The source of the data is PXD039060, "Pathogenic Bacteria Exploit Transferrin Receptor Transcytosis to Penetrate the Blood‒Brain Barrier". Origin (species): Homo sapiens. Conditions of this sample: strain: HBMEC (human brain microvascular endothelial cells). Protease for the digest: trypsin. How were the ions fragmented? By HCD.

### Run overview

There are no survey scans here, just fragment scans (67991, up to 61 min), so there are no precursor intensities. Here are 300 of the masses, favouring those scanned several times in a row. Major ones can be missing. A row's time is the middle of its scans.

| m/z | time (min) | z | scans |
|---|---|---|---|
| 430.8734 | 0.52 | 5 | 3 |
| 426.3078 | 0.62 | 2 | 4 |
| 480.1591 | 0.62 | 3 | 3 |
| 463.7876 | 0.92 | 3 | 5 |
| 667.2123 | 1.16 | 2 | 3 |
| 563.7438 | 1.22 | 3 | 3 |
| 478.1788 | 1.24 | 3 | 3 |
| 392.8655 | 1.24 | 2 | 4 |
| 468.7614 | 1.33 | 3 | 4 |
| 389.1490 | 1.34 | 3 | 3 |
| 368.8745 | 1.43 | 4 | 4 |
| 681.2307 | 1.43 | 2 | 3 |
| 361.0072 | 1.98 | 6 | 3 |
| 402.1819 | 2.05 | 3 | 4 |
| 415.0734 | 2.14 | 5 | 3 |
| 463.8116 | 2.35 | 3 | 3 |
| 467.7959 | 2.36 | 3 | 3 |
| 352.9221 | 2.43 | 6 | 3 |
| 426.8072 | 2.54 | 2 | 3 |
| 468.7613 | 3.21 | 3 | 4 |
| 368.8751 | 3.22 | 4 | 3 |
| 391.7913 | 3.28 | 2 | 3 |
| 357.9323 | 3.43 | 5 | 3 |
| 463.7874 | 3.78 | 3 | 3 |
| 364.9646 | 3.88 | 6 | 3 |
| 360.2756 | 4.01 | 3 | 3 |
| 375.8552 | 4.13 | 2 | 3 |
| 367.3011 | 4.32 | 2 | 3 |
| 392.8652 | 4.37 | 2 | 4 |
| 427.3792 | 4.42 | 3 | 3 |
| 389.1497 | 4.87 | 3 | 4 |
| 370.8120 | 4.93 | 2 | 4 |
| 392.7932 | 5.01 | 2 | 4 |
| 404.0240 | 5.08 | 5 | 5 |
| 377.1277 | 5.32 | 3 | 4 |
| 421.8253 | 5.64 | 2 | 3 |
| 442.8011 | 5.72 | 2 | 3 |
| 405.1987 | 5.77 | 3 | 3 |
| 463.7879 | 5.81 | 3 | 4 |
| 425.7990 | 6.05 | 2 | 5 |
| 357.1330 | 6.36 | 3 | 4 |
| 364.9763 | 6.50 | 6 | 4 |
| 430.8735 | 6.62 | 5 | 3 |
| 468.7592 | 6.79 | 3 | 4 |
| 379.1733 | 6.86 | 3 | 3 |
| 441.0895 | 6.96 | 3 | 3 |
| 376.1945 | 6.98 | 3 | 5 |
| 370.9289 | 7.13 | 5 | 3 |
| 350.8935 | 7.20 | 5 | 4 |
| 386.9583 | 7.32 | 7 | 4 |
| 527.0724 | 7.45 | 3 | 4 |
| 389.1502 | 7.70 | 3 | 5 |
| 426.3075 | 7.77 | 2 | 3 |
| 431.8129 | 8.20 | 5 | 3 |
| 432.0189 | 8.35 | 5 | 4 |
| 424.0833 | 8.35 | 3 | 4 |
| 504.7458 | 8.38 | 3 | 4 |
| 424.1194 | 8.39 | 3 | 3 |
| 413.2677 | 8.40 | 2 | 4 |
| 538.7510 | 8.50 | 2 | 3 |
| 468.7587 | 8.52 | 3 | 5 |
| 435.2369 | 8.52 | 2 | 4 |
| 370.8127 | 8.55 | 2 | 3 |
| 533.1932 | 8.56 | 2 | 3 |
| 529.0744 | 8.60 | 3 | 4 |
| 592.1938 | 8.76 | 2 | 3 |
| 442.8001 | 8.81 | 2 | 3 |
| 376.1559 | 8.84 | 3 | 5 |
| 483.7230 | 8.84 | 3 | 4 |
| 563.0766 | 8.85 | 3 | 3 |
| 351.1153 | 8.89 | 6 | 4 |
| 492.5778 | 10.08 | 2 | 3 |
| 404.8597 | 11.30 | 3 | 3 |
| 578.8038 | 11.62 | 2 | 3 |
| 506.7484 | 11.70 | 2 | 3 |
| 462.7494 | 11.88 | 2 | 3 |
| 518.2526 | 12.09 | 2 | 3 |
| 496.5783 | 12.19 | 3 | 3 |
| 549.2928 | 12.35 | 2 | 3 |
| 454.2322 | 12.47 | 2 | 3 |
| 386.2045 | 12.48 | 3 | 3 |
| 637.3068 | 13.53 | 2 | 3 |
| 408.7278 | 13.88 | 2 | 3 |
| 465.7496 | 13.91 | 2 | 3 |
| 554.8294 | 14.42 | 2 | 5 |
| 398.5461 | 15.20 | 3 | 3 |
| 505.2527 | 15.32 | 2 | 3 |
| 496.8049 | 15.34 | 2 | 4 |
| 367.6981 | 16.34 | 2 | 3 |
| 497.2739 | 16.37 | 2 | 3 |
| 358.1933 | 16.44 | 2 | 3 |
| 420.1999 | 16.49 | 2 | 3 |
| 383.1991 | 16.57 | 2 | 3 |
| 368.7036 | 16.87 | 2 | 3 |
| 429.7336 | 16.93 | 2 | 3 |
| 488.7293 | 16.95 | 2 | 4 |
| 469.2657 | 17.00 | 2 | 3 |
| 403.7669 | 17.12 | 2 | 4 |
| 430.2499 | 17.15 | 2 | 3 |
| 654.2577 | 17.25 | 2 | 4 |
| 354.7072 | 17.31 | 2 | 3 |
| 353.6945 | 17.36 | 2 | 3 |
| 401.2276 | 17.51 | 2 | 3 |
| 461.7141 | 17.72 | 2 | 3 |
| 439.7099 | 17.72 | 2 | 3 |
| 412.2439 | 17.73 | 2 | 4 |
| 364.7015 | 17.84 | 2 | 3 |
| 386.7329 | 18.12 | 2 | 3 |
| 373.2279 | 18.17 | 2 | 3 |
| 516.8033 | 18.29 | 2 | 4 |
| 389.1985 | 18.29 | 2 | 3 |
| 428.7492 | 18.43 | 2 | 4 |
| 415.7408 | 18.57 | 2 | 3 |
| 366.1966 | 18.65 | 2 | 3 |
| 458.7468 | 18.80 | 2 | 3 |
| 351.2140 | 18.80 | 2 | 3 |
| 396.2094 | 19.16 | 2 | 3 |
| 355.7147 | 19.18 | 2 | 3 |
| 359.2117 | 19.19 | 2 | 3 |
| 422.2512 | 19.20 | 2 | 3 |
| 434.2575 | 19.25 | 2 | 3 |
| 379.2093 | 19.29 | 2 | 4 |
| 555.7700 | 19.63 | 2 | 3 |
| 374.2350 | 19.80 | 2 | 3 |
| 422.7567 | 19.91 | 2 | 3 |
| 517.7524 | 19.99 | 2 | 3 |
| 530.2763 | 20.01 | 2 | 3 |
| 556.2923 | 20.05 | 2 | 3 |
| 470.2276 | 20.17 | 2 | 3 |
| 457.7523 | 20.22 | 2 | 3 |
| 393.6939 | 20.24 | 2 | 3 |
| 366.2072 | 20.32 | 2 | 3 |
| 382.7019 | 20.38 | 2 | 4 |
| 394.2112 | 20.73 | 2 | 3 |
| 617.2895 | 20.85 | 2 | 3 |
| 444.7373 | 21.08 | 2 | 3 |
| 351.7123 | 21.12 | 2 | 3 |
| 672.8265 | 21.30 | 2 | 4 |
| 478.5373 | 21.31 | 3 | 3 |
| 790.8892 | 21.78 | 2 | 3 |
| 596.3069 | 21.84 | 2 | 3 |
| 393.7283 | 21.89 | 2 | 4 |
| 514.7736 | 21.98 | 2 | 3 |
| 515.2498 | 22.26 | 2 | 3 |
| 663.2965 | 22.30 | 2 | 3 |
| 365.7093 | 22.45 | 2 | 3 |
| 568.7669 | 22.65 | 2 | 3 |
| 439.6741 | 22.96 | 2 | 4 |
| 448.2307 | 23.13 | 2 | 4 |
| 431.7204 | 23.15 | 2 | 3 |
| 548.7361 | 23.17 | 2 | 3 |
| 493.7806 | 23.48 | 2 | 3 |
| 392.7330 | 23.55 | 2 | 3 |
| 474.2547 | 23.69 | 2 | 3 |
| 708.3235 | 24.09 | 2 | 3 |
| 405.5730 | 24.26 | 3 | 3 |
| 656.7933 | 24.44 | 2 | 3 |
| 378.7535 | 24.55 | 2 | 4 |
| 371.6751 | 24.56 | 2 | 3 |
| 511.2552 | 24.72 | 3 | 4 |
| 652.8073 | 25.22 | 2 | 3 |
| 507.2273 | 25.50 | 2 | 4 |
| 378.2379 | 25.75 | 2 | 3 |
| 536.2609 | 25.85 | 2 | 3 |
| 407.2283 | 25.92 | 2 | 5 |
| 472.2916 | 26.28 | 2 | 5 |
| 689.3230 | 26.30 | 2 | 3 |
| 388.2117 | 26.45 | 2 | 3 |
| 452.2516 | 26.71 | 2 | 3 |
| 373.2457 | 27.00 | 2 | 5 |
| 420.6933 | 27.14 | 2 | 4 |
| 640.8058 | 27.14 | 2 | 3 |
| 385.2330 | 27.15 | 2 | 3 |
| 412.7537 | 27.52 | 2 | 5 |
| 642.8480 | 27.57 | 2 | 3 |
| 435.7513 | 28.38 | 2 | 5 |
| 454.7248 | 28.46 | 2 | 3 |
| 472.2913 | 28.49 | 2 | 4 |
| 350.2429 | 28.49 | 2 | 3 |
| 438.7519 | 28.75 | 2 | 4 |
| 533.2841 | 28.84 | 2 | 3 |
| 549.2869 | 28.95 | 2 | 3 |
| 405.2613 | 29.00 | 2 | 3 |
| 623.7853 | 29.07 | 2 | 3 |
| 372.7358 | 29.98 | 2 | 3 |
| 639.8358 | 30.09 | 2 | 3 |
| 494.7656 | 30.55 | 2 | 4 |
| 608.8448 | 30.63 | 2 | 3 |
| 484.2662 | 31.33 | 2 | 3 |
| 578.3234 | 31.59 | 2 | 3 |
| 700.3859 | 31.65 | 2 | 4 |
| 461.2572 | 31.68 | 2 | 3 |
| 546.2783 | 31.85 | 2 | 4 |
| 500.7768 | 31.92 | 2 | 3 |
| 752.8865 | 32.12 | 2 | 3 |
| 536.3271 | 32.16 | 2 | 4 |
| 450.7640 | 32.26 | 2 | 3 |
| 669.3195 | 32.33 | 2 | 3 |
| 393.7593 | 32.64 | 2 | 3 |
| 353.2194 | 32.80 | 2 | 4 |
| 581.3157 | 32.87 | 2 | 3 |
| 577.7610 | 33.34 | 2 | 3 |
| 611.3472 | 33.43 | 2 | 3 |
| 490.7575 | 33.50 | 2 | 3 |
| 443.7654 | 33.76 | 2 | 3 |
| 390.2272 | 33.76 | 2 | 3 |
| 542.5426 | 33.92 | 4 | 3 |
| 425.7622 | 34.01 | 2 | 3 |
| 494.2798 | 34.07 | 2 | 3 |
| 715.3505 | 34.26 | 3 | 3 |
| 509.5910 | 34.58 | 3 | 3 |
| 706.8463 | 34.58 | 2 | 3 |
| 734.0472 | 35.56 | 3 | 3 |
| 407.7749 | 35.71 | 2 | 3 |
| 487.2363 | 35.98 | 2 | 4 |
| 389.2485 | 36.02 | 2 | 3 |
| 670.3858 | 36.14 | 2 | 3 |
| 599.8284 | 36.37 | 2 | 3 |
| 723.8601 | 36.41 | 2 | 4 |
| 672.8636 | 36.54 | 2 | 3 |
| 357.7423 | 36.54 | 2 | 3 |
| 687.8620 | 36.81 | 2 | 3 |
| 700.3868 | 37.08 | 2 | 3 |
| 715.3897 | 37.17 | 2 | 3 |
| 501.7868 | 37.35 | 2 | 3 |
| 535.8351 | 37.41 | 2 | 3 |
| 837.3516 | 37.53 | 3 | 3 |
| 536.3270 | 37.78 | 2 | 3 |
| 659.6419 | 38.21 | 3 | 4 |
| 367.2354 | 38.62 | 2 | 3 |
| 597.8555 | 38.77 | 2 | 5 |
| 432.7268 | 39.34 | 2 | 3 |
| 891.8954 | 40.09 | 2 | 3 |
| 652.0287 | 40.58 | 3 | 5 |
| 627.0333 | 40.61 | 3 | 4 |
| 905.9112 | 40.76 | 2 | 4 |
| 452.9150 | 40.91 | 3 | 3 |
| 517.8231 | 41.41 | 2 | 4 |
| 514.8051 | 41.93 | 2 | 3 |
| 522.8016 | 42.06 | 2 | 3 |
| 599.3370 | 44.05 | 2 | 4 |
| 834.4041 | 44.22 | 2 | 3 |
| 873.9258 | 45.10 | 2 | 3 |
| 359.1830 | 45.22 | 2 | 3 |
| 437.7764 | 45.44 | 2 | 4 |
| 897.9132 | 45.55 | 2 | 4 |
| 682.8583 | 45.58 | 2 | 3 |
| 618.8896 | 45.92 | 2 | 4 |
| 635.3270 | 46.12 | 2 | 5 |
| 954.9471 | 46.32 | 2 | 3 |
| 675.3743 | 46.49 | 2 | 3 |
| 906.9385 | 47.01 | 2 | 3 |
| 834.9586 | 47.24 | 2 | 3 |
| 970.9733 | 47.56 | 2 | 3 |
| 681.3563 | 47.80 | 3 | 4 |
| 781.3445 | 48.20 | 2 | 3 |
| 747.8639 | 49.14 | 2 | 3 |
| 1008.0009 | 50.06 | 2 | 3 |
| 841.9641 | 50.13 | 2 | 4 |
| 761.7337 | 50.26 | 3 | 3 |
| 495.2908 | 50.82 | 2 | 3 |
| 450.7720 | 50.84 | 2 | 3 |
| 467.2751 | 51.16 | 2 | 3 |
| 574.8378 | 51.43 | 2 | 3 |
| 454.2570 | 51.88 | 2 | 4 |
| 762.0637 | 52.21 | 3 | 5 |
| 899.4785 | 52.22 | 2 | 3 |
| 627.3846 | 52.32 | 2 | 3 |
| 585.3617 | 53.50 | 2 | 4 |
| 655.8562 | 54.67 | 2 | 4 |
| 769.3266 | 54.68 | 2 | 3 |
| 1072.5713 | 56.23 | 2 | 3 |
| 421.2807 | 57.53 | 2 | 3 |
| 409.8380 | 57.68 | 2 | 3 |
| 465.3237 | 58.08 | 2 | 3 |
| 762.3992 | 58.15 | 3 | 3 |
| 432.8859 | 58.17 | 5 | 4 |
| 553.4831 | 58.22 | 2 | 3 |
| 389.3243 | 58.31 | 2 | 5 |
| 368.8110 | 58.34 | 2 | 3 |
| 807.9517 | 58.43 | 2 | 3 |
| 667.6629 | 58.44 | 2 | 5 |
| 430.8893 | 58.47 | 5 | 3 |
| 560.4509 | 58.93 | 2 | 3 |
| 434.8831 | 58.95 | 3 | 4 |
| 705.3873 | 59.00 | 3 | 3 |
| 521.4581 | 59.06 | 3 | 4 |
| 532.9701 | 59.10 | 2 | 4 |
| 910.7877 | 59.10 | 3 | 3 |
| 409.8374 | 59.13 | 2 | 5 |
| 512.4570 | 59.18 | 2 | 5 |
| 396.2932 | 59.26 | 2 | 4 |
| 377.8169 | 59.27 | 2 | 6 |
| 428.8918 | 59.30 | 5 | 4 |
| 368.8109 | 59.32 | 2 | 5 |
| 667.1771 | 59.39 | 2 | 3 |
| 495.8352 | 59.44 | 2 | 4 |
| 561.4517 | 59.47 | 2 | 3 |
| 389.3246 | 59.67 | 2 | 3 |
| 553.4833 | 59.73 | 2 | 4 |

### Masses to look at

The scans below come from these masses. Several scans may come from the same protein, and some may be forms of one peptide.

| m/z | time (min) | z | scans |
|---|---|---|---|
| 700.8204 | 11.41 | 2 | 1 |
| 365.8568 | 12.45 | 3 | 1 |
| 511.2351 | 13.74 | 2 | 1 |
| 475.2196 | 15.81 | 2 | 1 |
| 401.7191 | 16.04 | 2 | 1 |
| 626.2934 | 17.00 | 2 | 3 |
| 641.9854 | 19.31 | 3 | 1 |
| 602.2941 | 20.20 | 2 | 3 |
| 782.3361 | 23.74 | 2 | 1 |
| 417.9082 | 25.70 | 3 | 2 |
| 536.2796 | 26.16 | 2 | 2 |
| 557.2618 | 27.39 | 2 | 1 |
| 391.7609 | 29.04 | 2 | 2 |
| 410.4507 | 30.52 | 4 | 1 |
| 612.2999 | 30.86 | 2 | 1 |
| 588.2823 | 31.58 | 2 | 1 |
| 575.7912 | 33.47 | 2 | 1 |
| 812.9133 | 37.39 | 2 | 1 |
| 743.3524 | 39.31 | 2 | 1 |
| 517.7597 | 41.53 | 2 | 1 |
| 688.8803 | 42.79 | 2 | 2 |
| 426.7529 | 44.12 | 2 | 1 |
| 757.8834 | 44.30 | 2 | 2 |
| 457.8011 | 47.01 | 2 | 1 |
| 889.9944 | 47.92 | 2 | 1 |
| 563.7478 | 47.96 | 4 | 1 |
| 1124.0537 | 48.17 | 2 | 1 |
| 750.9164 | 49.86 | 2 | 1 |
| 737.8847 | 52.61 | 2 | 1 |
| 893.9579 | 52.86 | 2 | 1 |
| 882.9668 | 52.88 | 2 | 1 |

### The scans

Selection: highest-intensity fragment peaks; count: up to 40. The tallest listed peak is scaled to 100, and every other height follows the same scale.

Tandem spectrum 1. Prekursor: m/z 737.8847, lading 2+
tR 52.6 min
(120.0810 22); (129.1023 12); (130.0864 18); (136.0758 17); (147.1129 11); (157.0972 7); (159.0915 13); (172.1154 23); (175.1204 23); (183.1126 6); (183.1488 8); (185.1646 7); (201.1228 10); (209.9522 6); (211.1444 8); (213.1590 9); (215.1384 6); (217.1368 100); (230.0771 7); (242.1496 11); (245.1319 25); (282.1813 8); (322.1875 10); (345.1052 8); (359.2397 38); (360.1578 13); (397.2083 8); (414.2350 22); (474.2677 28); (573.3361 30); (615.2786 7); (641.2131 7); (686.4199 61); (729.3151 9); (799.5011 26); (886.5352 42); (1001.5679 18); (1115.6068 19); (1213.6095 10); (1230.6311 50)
Possible sequences:
1. MLDNDSILVDAIR: 99%
Identified fragments:
175.1204,y1
183.1126,internal-SI-H2O
185.1646,internal-LV-CO
201.1228,internal-SI
213.1590,internal-LV
217.1368,a2
230.0771,internal-DN
245.1319,b2
345.1052,internal-DND
359.2397,y3
360.1578,b3
474.2677,y4
573.3361,y5
686.4199,y6
799.5011,y7
886.5352,y8
1001.5679,y9
1115.6068,y10
1213.6095,y11-NH3
1230.6311,y11

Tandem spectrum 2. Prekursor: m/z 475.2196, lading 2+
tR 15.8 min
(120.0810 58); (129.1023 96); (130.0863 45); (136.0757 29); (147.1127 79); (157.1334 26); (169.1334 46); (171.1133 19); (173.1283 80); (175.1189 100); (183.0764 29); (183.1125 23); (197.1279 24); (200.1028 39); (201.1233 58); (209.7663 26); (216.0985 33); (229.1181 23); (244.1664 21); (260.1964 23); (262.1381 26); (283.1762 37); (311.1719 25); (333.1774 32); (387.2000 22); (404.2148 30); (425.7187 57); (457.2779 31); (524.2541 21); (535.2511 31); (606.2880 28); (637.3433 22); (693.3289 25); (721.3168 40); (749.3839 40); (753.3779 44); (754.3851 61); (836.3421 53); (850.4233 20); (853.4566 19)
Possible sequences:
1. LDDAMAADK: 99%
Identified fragments:
129.1023,y1-H2O
130.0863,y1-NH3
147.1127,y1
201.1233,a2
229.1181,b2
262.1381,y2
333.1774,y3
404.2148,y4
535.2511,y5
606.2880,y6
721.3168,y7
836.3421,y8

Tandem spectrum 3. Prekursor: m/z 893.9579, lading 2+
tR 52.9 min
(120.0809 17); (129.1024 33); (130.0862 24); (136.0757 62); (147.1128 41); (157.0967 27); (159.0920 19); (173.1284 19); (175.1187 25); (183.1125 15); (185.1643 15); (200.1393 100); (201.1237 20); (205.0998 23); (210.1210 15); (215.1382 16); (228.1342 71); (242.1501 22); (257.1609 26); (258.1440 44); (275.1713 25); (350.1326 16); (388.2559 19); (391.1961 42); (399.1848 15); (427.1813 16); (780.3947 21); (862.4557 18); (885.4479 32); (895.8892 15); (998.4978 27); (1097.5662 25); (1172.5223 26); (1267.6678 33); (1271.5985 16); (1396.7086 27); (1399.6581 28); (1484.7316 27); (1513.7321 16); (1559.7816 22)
Possible sequences:
1. NLYEGLVMTEVQIQK and a sodium ion in place of a proton (+21.982 Da), position not fixed by the fragments: 90%
Identified fragments:
129.1024,y1-H2O
130.0862,y1-NH3
136.0757,imm Y
147.1128,y1
200.1393,a2
210.1210,b2-H2O
228.1342,b2
242.1501,internal-QI
257.1609,y2-H2O
258.1440,y2-NH3
275.1713,y2
350.1326,internal-YEG
388.2559,y3
391.1961,b3
780.3947,y13^2
885.4479,parent-NH3^2
998.4978,y8
1097.5662,y9
1172.5223,b10
1267.6678,y11
1271.5985,b11
1396.7086,y12
1399.6581,b12
1559.7816,y13

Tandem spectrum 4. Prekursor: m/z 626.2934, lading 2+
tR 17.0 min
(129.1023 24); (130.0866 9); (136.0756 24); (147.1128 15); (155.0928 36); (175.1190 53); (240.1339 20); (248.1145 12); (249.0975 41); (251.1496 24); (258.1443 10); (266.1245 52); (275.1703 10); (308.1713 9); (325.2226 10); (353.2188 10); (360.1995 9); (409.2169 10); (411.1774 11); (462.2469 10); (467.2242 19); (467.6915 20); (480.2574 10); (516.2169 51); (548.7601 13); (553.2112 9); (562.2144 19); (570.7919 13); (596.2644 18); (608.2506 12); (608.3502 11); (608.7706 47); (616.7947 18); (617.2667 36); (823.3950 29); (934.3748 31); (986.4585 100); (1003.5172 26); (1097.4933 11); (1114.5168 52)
Possible sequences:
1. HQYNIEYER: 99%
Identified fragments:
136.0756,imm Y
175.1190,y1
248.1145,b2-H2O
249.0975,b2-NH3
266.1245,b2
411.1774,b3-H2O
467.2242,y3
548.7601,y8-H2O^2
596.2644,y4
823.3950,y6
986.4585,y7
1097.4933,y8-NH3
1114.5168,y8

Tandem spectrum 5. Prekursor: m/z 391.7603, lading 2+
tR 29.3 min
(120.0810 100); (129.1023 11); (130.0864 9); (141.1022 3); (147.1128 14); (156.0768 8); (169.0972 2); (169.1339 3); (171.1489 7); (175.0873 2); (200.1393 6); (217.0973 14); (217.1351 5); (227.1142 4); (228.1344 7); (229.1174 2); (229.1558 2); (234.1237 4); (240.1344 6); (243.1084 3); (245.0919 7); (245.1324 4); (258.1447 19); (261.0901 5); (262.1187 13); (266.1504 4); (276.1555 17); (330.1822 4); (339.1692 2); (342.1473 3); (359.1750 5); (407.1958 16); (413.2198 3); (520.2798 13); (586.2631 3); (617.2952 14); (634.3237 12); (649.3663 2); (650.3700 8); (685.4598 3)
Possible sequences:
1. PALVGVVK: 40%
2. APLLLQK: 15%
Identified fragments for the first candidate:
129.1023,y1-H2O
130.0864,y1-NH3
141.1022,a2
147.1128,y1
169.0972,b2
229.1558,y2-NH3
685.4598,y7

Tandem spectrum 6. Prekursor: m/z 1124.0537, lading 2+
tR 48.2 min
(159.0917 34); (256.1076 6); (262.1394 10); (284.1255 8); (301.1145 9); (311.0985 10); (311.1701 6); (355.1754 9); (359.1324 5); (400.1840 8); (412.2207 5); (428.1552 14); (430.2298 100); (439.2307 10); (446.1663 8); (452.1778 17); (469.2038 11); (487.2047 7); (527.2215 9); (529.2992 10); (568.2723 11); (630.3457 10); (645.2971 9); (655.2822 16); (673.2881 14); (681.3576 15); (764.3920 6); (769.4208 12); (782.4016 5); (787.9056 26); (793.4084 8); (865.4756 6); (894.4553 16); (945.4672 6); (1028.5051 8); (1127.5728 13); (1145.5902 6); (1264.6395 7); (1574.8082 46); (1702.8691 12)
Possible sequences:
1. GDWSVGAPGGVQEITYTVPADK: 99%
Identified fragments:
159.0917,imm W
262.1394,y2
284.1255,internal-PAD
311.1701,internal-PGGV
359.1324,b3
412.2207,y4-H2O
428.1552,b4-H2O
430.2298,y4
439.2307,internal-PGGVQ
446.1663,b4
527.2215,b5-H2O
529.2992,y5
568.2723,internal-PGGVQE
630.3457,y6
645.2971,a7
655.2822,b7-H2O
673.2881,b7
787.9056,y15^2
793.4084,y7
894.4553,y8
1264.6395,y11
1574.8082,y15
1702.8691,y17

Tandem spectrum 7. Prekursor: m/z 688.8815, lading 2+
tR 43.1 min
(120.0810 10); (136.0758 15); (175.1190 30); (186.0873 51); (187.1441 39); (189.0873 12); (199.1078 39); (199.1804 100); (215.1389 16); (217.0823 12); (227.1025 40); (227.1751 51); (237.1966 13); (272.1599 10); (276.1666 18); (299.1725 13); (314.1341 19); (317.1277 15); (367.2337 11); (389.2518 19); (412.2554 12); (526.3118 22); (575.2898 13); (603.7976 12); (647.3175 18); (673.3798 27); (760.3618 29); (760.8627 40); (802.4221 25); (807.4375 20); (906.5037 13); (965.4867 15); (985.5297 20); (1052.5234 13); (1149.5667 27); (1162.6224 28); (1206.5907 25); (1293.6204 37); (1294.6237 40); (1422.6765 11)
Possible sequences:
1. TIGAQVYEQVLR: 90%
Identified fragments:
136.0758,imm Y
175.1190,y1
187.1441,a2
215.1389,b2
272.1599,b3
807.4375,y6
906.5037,y7
1162.6224,y10

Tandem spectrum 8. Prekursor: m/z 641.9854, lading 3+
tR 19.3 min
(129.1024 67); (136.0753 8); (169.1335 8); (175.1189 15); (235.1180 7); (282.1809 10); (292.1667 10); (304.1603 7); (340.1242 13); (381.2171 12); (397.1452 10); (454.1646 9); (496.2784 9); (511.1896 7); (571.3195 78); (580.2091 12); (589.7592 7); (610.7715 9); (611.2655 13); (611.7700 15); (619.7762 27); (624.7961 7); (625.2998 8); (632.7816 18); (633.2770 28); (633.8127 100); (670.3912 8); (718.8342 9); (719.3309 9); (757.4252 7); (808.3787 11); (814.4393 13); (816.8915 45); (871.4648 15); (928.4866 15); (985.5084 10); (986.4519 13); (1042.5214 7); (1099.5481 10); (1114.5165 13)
Against scan 4, this peptide measures about 672.36 Da heavier. The peaks in common include that scan's y1, y7 and y8.
Possible sequences:
1. YKPVANHQYNIEYER: 90%
Identified fragments:
136.0753,imm Y
175.1189,y1
292.1667,b2
304.1603,y2
718.8342,y11^2
719.3309,y11^2 M+1
808.3787,y13-NH3^2
816.8915,y13^2
986.4519,y7
1114.5165,y8

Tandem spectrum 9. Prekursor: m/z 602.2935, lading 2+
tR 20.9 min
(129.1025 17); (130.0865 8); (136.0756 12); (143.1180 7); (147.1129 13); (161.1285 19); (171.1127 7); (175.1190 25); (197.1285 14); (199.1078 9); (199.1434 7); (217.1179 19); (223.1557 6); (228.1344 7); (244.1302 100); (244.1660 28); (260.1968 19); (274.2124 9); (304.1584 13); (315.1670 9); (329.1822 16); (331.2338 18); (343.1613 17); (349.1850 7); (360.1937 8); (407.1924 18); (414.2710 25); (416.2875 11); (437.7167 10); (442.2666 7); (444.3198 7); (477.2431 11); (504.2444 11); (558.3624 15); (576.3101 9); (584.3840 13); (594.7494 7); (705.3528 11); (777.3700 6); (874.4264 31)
Possible sequences:
1. TPMPSSVEAER: 90%
Identified fragments:
171.1127,a2
175.1190,y1
199.1078,b2
304.1584,y2
437.7167,y8^2
504.2444,y4
777.3700,y7
874.4264,y8

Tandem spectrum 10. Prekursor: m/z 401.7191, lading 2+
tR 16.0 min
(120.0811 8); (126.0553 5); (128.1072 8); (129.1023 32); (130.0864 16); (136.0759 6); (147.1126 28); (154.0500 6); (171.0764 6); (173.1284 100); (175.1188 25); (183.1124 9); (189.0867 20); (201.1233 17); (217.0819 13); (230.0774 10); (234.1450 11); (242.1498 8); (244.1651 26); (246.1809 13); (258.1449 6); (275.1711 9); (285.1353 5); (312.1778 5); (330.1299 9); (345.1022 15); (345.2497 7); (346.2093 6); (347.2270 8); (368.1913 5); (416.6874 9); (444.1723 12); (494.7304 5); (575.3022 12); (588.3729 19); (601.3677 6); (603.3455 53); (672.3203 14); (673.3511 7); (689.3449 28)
Possible sequences:
1. QLAEDVK: 65%
2. IGNELEK: 10%
3. LQAEDVK: 5%
Identified fragments for the first candidate:
129.1023,y1-H2O
130.0864,y1-NH3
147.1126,y1
242.1498,b2
246.1809,y2

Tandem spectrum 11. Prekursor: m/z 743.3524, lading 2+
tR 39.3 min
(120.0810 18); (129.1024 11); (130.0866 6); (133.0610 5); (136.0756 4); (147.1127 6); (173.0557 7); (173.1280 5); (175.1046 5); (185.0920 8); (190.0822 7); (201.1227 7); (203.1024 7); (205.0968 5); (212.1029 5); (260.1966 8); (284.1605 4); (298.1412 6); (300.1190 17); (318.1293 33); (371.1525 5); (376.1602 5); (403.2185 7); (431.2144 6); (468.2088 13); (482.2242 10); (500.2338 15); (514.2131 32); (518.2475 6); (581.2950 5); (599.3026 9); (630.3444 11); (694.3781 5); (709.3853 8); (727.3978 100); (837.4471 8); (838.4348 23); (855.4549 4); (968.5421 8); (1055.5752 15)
Possible sequences:
1. EAGLSNAAFESDFK: 60%
2. SPSQRGEDDRGPGK: 5%
Identified fragments for the first candidate:
120.0810,imm F
129.1024,y1-H2O
130.0866,y1-NH3
147.1127,y1

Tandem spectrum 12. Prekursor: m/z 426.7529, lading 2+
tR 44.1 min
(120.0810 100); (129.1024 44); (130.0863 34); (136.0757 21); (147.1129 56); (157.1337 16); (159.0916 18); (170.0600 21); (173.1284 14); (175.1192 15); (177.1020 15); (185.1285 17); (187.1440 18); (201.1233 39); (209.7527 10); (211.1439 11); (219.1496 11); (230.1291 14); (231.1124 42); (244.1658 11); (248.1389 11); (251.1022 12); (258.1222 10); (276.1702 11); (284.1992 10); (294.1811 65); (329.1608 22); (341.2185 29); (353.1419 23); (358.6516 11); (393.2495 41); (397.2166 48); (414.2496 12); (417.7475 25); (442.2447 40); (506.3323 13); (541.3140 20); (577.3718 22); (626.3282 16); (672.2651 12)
Possible sequences:
1. QFAIVFK: 99%
Identified fragments:
120.0810,imm F
129.1024,y1-H2O
130.0863,y1-NH3
147.1129,y1
157.1337,internal-AI-CO
185.1285,internal-AI
248.1389,a2
258.1222,b2-H2O
276.1702,y2-H2O
284.1992,internal-AIV
294.1811,y2
329.1608,b3-H2O
393.2495,y3
417.7475,parent-H2O^2
442.2447,b4-H2O
506.3323,y4
541.3140,b5-H2O
577.3718,y5

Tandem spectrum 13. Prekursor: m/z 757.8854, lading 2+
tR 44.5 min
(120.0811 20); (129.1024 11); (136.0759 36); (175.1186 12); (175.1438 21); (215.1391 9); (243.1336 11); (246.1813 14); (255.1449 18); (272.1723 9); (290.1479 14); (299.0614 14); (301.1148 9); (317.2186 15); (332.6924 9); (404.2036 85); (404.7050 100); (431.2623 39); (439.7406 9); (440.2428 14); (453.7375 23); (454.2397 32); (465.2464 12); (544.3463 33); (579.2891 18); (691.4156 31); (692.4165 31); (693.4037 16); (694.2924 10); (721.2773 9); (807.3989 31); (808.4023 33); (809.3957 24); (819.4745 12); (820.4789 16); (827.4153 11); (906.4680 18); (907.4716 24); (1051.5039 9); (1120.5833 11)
Possible sequences:
1. TIISYIDEQFER picked at isotope +1: 40%
Identified fragments:
120.0811,imm F
136.0759,imm Y
175.1186,y1
215.1391,b2
579.2891,y4
691.4156,b6
692.4165,b6 M+1

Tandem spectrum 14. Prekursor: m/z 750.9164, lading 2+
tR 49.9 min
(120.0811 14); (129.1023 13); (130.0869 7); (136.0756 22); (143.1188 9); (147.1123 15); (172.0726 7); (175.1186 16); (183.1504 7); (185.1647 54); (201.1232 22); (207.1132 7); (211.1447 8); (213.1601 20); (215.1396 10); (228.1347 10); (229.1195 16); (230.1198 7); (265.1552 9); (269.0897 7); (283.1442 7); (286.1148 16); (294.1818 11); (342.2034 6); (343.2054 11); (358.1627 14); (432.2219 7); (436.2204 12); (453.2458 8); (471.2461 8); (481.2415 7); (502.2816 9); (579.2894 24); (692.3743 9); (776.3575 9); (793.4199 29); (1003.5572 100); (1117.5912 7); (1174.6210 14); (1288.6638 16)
Possible sequences:
1. VINGNPITIFQER: 99%
Identified fragments:
120.0811,imm F
172.0726,internal-NG
175.1186,y1
183.1504,internal-PI-CO
185.1647,a2
211.1447,internal-PI
213.1601,b2
215.1396,internal-IT
228.1347,internal-IN
286.1148,internal-NGN
432.2219,y3
481.2415,b5-NH3
502.2816,y8^2
579.2894,y4
692.3743,y5
793.4199,y6
1003.5572,y8
1117.5912,y9
1174.6210,y10
1288.6638,y11

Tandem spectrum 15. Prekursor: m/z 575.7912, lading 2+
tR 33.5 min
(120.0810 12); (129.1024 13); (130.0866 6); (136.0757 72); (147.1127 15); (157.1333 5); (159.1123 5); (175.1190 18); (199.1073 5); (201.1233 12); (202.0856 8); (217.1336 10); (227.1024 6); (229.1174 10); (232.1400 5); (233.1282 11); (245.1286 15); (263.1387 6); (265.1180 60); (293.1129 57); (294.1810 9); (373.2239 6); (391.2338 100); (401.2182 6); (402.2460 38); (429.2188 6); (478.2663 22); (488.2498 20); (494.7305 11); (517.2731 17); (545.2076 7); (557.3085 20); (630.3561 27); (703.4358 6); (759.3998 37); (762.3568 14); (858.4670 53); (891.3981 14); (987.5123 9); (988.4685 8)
Possible sequences:
1. YEVELDAGVR: 99%
Identified fragments:
136.0757,imm Y
175.1190,y1
201.1233,internal-EV-CO
229.1174,internal-EV
265.1180,a2
293.1129,b2
402.2460,y4
517.2731,y5
630.3561,y6
759.3998,y7
858.4670,y8
987.5123,y9

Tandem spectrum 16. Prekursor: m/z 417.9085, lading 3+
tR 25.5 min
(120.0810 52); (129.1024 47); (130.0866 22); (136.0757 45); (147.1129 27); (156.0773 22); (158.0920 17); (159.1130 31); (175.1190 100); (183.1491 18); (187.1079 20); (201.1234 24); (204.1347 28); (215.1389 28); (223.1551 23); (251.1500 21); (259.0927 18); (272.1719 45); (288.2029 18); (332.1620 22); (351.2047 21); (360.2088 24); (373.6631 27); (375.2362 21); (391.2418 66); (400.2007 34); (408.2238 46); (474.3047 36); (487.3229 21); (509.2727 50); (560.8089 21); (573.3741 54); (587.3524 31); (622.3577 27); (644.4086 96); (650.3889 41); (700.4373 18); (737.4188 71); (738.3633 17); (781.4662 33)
Possible sequences:
1. IEEVHAVVTVR: 99%
Identified fragments:
158.0920,y1-NH3
175.1190,y1
215.1389,a2
375.2362,y3
391.2418,y7^2
474.3047,y4
560.8089,y10-H2O^2
573.3741,y5
644.4086,y6
781.4662,y7

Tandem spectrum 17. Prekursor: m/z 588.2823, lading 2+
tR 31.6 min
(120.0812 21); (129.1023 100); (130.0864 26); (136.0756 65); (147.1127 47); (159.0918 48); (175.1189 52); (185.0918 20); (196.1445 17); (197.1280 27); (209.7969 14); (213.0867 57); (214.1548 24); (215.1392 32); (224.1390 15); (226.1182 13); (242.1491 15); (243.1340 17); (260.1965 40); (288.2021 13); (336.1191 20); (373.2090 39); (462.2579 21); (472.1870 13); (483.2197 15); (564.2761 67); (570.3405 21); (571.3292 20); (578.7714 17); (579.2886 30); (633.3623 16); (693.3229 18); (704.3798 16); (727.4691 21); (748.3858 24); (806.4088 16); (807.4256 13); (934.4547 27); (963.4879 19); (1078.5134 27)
Possible sequences:
1. PDMQLESDLK: 90%
Identified fragments:
129.1023,y1-H2O
130.0864,y1-NH3
147.1127,y1
185.0918,a2
213.0867,b2
260.1965,y2
462.2579,y4
472.1870,b4
579.2886,parent-H2O^2
704.3798,y6
963.4879,y8
1078.5134,y9

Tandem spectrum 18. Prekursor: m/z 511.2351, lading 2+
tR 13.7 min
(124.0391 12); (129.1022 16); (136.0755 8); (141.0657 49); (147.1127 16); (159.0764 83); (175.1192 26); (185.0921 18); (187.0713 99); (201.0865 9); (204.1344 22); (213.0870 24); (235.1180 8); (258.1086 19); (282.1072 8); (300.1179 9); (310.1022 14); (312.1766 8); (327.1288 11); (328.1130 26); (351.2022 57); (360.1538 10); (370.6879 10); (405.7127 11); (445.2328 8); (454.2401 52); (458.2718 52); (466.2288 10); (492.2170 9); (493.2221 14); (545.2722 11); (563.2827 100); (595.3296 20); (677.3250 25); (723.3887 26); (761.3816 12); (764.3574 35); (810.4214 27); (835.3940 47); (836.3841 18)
Possible sequences:
1. GEASNPDFGK: 99%
Identified fragments:
129.1022,y1-H2O
147.1127,y1
159.0764,a2
185.0921,internal-PD-CO
187.0713,b2
201.0865,internal-EA
204.1344,y2
213.0870,internal-PD
258.1086,b3
327.1288,b4-H2O
351.2022,y3
360.1538,internal-PDF
466.2288,y4
545.2722,y5-H2O
563.2827,y5
677.3250,y6
764.3574,y7
835.3940,y8

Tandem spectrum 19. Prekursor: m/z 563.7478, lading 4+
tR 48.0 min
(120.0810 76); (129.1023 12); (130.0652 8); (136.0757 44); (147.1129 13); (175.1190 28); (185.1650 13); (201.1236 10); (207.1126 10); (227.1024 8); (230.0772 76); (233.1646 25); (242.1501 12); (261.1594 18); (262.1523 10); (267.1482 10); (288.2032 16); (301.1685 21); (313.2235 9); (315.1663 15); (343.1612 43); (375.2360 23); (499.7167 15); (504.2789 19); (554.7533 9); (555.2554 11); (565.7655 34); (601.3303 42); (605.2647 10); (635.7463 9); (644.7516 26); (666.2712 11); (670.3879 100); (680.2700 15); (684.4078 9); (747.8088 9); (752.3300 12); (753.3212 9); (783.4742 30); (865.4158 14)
Possible sequences:
1. FFDHSGTLVMDAYEPEISR with a calcium ion in place of two protons (+37.947 Da); the site is not settled: 40%
Identified fragments:
120.0810,imm F
136.0757,imm Y
175.1190,y1
262.1523,y2
267.1482,a2
301.1685,y5^2
375.2360,y3
504.2789,y4
601.3303,y5
635.7463,b11-H2O^2
644.7516,b11^2
680.2700,b12^2

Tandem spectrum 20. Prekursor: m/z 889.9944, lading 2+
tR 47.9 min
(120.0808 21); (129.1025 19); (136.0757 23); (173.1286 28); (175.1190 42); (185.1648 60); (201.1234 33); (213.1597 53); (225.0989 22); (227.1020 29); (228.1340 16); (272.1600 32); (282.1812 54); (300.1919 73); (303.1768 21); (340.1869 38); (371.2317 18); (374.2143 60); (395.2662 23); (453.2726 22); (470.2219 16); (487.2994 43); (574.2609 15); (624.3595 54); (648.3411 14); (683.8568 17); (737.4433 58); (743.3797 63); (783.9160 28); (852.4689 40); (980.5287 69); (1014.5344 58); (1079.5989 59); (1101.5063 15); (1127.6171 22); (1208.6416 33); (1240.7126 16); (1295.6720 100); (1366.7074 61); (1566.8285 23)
Possible sequences:
1. LVSLASEVQDLHLAQR: 99%
Identified fragments:
173.1286,internal-SL-CO
175.1190,y1
185.1648,a2
201.1234,internal-SL
213.1597,b2
228.1340,internal-VQ
272.1600,internal-SLA
282.1812,b3-H2O
300.1919,b3
303.1768,y2
371.2317,internal-VSLA
374.2143,y3
395.2662,b4-H2O
487.2994,y4
624.3595,y5
648.3411,y11^2
683.8568,y12^2
737.4433,y6
783.9160,y14^2
852.4689,y7
980.5287,y8
1079.5989,y9
1208.6416,y10
1295.6720,y11
1366.7074,y12
1566.8285,y14

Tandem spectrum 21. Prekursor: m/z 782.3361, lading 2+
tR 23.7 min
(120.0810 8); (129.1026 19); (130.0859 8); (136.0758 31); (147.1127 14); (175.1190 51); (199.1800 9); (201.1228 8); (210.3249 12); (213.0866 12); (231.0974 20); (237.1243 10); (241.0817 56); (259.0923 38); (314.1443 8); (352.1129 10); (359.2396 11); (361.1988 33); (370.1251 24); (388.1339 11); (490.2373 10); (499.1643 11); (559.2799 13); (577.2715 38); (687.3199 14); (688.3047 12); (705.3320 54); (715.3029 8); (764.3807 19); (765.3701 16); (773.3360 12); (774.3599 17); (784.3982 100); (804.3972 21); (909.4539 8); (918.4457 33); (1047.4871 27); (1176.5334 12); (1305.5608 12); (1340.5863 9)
Possible sequences:
1. EEEEENVQSEWR: 99%
Identified fragments:
175.1190,y1
231.0974,a2
241.0817,b2-H2O
259.0923,b2
361.1988,y2
370.1251,b3-H2O
388.1339,b3
490.2373,y3
499.1643,b4-H2O
577.2715,y4
687.3199,y5-H2O
688.3047,y5-NH3
705.3320,y5
773.3360,parent-H2O^2
804.3972,y6
918.4457,y7
1047.4871,y8
1176.5334,y9
1305.5608,y10

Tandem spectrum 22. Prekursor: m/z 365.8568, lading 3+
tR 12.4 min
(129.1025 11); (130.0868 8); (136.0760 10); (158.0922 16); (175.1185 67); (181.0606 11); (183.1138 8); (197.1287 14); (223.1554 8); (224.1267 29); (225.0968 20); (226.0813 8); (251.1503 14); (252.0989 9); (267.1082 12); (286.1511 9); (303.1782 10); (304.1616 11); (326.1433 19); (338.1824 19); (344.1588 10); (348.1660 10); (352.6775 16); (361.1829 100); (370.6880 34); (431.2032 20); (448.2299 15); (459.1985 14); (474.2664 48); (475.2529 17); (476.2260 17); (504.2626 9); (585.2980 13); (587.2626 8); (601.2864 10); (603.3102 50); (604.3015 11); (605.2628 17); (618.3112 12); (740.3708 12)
Possible sequences:
1. QNLHEIGER: 99%
Identified fragments:
158.0922,y1-NH3
175.1185,y1
223.1554,internal-LH-CO
225.0968,b2-H2O
226.0813,b2-NH3
251.1503,internal-LH
267.1082,internal-HE
286.1511,y2-H2O
304.1616,y2
338.1824,b3-H2O
344.1588,y3-NH3
361.1829,y3
370.6880,y6^2
474.2664,y4
476.2260,b4-NH3
585.2980,y5-H2O
603.3102,y5
605.2628,b5-NH3
740.3708,y6

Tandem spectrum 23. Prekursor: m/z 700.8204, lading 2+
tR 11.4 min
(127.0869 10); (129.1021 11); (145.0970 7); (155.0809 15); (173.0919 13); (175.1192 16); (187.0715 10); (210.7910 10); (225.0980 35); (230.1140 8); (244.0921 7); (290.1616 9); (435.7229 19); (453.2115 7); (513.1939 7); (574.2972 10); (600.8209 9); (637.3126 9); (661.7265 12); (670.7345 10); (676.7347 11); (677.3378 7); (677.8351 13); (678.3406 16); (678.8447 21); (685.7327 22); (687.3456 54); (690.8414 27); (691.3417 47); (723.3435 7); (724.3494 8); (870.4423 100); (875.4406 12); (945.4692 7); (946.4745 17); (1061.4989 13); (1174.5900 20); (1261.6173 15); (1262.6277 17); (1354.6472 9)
Possible sequences:
1. TADGGEPAGASSPAGR: 90%
Identified fragments:
145.0970,a2
155.0809,b2-H2O
173.0919,b2
175.1192,y1
244.0921,internal-ADG
435.7229,y10^2
513.1939,b6-H2O
574.2972,y6
870.4423,y10

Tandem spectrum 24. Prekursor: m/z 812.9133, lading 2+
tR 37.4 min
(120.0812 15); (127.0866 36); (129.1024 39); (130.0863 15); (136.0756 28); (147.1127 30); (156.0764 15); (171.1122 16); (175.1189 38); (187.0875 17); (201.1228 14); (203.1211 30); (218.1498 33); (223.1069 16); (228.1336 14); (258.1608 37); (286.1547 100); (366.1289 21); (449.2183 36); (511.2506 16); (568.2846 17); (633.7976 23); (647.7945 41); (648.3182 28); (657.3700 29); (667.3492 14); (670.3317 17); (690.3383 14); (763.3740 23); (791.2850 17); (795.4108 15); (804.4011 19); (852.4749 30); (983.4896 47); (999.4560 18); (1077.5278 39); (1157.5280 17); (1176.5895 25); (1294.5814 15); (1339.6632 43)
Possible sequences:
1. VWYVSNIDGTHIAK plus a sodium ion in place of a proton (+21.982 Da), site not determined: 90%
Identified fragments:
129.1024,y1-H2O
130.0863,y1-NH3
136.0756,imm Y
147.1127,y1
201.1228,y2-NH3
218.1498,y2
228.1336,internal-NI
258.1608,a2
286.1547,b2
449.2183,b3
647.7945,b11^2
670.3317,y12^2
763.3740,y7
804.4011,parent-NH3^2
999.4560,b8
1077.5278,y10
1157.5280,b10
1176.5895,y11
1294.5814,b11
1339.6632,y12

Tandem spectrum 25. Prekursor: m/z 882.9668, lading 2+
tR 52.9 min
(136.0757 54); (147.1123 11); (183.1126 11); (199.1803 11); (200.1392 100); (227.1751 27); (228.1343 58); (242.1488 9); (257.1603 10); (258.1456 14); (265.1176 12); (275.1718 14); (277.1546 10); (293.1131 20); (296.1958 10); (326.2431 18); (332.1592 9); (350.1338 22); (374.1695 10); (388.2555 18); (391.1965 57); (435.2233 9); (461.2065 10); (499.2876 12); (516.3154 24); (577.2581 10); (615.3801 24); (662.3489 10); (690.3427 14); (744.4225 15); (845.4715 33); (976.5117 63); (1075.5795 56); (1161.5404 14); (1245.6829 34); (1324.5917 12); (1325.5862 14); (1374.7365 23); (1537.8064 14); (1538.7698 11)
Against scan 3, the neutral mass is about 21.98 Da lighter. Shared peaks include scan 3's b2, b3, y1, y2 and y3. Moved by the same mass: scan 3's y8 to 976.5117, y9 to 1075.5795, y11 to 1245.6829, y12 to 1374.7365, y13 to 1537.8064.
Possible sequences:
1. NLYEGLVMTEVQIQK: 99%
Identified fragments:
136.0757,imm Y
147.1123,y1
200.1392,a2
228.1343,b2
242.1488,internal-QI
257.1603,y2-H2O
258.1456,y2-NH3
265.1176,internal-YE-CO
275.1718,y2
277.1546,internal-LY
293.1131,internal-YE
350.1338,internal-YEG
374.1695,b3-NH3
388.2555,y3
391.1965,b3
461.2065,internal-VMTE
499.2876,y4-NH3
516.3154,y4
577.2581,b5
615.3801,y5
662.3489,a6
690.3427,b6
744.4225,y6
845.4715,y7
976.5117,y8
1075.5795,y9
1245.6829,y11
1374.7365,y12
1537.8064,y13

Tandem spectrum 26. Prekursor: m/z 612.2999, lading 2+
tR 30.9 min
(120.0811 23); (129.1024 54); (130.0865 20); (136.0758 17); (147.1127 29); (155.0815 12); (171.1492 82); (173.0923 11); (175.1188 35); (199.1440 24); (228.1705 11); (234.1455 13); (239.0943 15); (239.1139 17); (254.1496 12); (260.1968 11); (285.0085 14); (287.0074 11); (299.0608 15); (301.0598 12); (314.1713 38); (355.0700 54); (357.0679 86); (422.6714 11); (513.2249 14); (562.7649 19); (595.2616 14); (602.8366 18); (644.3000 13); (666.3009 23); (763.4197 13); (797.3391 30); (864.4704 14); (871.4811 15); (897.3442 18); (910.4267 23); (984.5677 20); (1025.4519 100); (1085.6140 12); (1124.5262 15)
Possible sequences: no peptide assigned

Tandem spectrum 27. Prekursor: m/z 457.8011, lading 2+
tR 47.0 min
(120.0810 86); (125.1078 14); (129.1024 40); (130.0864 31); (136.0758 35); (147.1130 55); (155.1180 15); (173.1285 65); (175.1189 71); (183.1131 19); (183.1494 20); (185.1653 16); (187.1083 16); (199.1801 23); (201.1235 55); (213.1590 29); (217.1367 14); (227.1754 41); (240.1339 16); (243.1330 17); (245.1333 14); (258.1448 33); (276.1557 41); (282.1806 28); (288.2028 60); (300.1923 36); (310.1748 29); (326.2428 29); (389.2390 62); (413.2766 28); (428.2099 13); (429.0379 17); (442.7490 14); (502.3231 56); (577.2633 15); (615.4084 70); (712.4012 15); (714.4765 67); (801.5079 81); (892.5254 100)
Possible sequences:
1. LSVLLLEK: 99%
Identified fragments:
129.1024,y1-H2O
130.0864,y1-NH3
147.1130,y1
173.1285,a2
183.1131,b2-H2O
185.1653,internal-VL-CO
187.1083,internal-SV
199.1801,internal-LL-CO
201.1235,b2
213.1590,internal-VL
227.1754,internal-LL
243.1330,internal-LE
258.1448,y2-H2O
276.1557,y2
282.1806,b3-H2O
300.1923,b3
326.2428,internal-VLL
389.2390,y3
413.2766,b4
502.3231,y4
615.4084,y5
714.4765,y6
801.5079,y7

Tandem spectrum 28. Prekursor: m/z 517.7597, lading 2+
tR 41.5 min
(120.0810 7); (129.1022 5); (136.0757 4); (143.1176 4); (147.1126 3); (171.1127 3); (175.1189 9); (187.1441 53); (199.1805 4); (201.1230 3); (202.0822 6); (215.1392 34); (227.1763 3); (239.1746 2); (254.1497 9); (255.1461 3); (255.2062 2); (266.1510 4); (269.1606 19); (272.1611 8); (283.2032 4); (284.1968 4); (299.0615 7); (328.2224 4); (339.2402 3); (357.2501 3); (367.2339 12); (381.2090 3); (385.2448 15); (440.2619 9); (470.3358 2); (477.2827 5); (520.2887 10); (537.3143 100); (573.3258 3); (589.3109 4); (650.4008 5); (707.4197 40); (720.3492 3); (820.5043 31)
Possible sequences:
1. SNIMWLDR: 90%
Identified fragments:
175.1189,y1
202.0822,b2
589.3109,y4
720.3492,y5

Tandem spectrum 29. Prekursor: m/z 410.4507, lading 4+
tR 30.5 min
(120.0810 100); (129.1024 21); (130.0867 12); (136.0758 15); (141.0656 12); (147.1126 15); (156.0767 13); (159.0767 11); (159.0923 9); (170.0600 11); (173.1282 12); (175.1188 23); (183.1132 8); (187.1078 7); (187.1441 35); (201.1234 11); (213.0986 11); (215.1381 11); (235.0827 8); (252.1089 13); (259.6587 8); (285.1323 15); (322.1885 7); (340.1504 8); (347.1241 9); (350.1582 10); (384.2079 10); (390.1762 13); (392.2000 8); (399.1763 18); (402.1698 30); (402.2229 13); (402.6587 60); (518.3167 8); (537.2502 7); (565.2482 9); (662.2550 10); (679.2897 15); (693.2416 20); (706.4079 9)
Possible sequences:
1. FNHFSLTLNTNHGH: 90%
Identified fragments:
120.0810,imm F
156.0767,y1
213.0986,y2
340.1504,y6^2
350.1582,y3
399.1763,b3
565.2482,y5
662.2550,y6-NH3
679.2897,y6

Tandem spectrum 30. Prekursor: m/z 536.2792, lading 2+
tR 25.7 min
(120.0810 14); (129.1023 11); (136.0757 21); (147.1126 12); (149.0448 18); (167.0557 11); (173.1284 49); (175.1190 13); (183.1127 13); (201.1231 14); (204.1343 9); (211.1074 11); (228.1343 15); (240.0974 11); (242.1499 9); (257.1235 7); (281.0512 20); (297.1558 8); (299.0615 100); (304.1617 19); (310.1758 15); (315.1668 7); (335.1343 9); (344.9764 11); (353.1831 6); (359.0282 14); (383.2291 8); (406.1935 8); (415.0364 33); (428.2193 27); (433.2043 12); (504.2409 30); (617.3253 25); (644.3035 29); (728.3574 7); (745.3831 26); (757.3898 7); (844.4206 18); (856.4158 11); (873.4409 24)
Possible sequences:
1. LNSIGNYYK: 99%
Identified fragments:
129.1023,y1-H2O
136.0757,imm Y
147.1126,y1
211.1074,b2-NH3
228.1343,b2
297.1558,b3-H2O
310.1758,y2
315.1668,b3
335.1343,internal-GNY
644.3035,y5
757.3898,y6
844.4206,y7

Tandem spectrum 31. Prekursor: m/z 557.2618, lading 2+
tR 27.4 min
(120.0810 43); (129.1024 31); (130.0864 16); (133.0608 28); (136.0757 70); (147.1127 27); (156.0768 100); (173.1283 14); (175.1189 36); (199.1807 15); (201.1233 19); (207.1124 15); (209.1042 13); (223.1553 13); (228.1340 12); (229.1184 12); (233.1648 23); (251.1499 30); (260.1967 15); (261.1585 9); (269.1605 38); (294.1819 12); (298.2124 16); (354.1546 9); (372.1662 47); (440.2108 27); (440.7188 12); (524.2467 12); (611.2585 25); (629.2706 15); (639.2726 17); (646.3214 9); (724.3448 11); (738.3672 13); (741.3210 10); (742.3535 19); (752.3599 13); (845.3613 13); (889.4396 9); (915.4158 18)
Possible sequences:
1. YAHLNMDLH: 99%
Identified fragments:
136.0757,imm Y
156.0768,y1
201.1233,internal-DL-CO
207.1124,a2
209.1042,internal-AH
228.1340,internal-LN
229.1184,internal-DL
251.1499,y2-H2O
269.1605,y2
354.1546,b3-H2O
372.1662,b3
440.2108,y7^2
611.2585,y5-H2O
629.2706,y5
724.3448,y6-H2O
742.3535,y6
845.3613,b7

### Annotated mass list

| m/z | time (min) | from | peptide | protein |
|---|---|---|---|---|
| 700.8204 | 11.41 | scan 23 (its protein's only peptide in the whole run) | TADGGEPAGASSPAGR | RGS20 (rests on one peptide) |
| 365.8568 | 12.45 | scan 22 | QNLHEIGER | a variant or close relative of PPHLN1 |
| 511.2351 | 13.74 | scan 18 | GEASNPDFGK | SLCO4A1 |
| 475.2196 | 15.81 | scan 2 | LDDAMAADK | GLOD4 |
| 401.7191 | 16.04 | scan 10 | QLAEDVK (uncertain) | NFKB1, if the peptide is right |
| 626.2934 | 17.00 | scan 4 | HQYNIEYER | GTF2F2 |
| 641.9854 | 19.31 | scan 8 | YKPVANHQYNIEYER | GTF2F2 |
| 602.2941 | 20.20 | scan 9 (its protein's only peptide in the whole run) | TPMPSSVEAER | NDE1 (rests on one peptide) |
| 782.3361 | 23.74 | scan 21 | EEEEENVQSEWR | SVIL |
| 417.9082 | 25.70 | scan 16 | IEEVHAVVTVR | AP2S1 |
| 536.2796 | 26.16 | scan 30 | LNSIGNYYK | DHCR24 |
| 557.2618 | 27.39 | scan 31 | YAHLNMDLH | KHDRBS1 |
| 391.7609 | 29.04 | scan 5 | PALVGVVK (only a guess) | GRPEL1, if the peptide is right |
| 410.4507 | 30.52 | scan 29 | FNHFSLTLNTNHGH | GPI |
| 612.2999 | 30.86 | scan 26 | not assigned | - |
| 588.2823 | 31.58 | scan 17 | PDMQLESDLK | SVIL |
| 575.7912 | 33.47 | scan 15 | YEVELDAGVR | SLCO4A1 |
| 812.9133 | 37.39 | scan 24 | VWYVSNIDGTHIAK with a sodium ion in place of a proton (+21.982 Da); the site is not settled | GPI |
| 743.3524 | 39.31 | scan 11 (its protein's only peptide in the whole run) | EAGLSNAAFESDFK (uncertain) | KIF18A, if the peptide is right (rests on one peptide) |
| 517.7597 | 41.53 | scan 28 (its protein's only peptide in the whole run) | SNIMWLDR | IGSF3 (rests on one peptide) |
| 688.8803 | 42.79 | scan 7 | TIGAQVYEQVLR | B4GALT5 |
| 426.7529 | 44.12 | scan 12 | QFAIVFK | NFKB1 |
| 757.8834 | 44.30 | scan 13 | TIISYIDEQFER picked at isotope +1 (only a guess) | SEPTIN2, if the peptide is right |
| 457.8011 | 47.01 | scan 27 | LSVLLLEK | TKFC |
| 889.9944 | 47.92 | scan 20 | LVSLASEVQDLHLAQR | MBOAT7 |
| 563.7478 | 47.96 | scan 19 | FFDHSGTLVMDAYEPEISR, carrying a calcium ion in place of two protons (+37.947 Da) at an undetermined site (only a guess) | SPCS2, if the peptide is right |
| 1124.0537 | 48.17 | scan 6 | GDWSVGAPGGVQEITYTVPADK | FUBP3 |
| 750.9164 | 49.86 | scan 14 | VINGNPITIFQER | GAPDH |
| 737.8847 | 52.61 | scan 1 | MLDNDSILVDAIR | CNOT3 |
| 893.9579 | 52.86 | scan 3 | NLYEGLVMTEVQIQK with a sodium ion in place of a proton (+21.982 Da) (unlocalised) | GRPEL1 |
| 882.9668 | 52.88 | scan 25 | NLYEGLVMTEVQIQK | GRPEL1 |

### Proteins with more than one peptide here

- Scans 4 and 8: 2 peptides of General transcription factor IIF subunit 2 (GTF2F2, P13984). These scans cover residues 153-167 of its 249 residues.
- Scans 15 and 18: 2 peptides of Solute carrier organic anion transporter family member 4A1 (SLCO4A1, Q96BD0). These scans cover residues 197-206 and 358-367 of its 722 residues.
- Scans 17 and 21: 2 peptides of Supervillin (SVIL, O95425). These scans cover residues 1257-1266 and 1871-1882 of its 2214 residues.
- Scans 24 and 29: 2 peptides of Glucose-6-phosphate isomerase (GPI, P06744). These scans cover residues 37-50 and 181-194 of its 558 residues.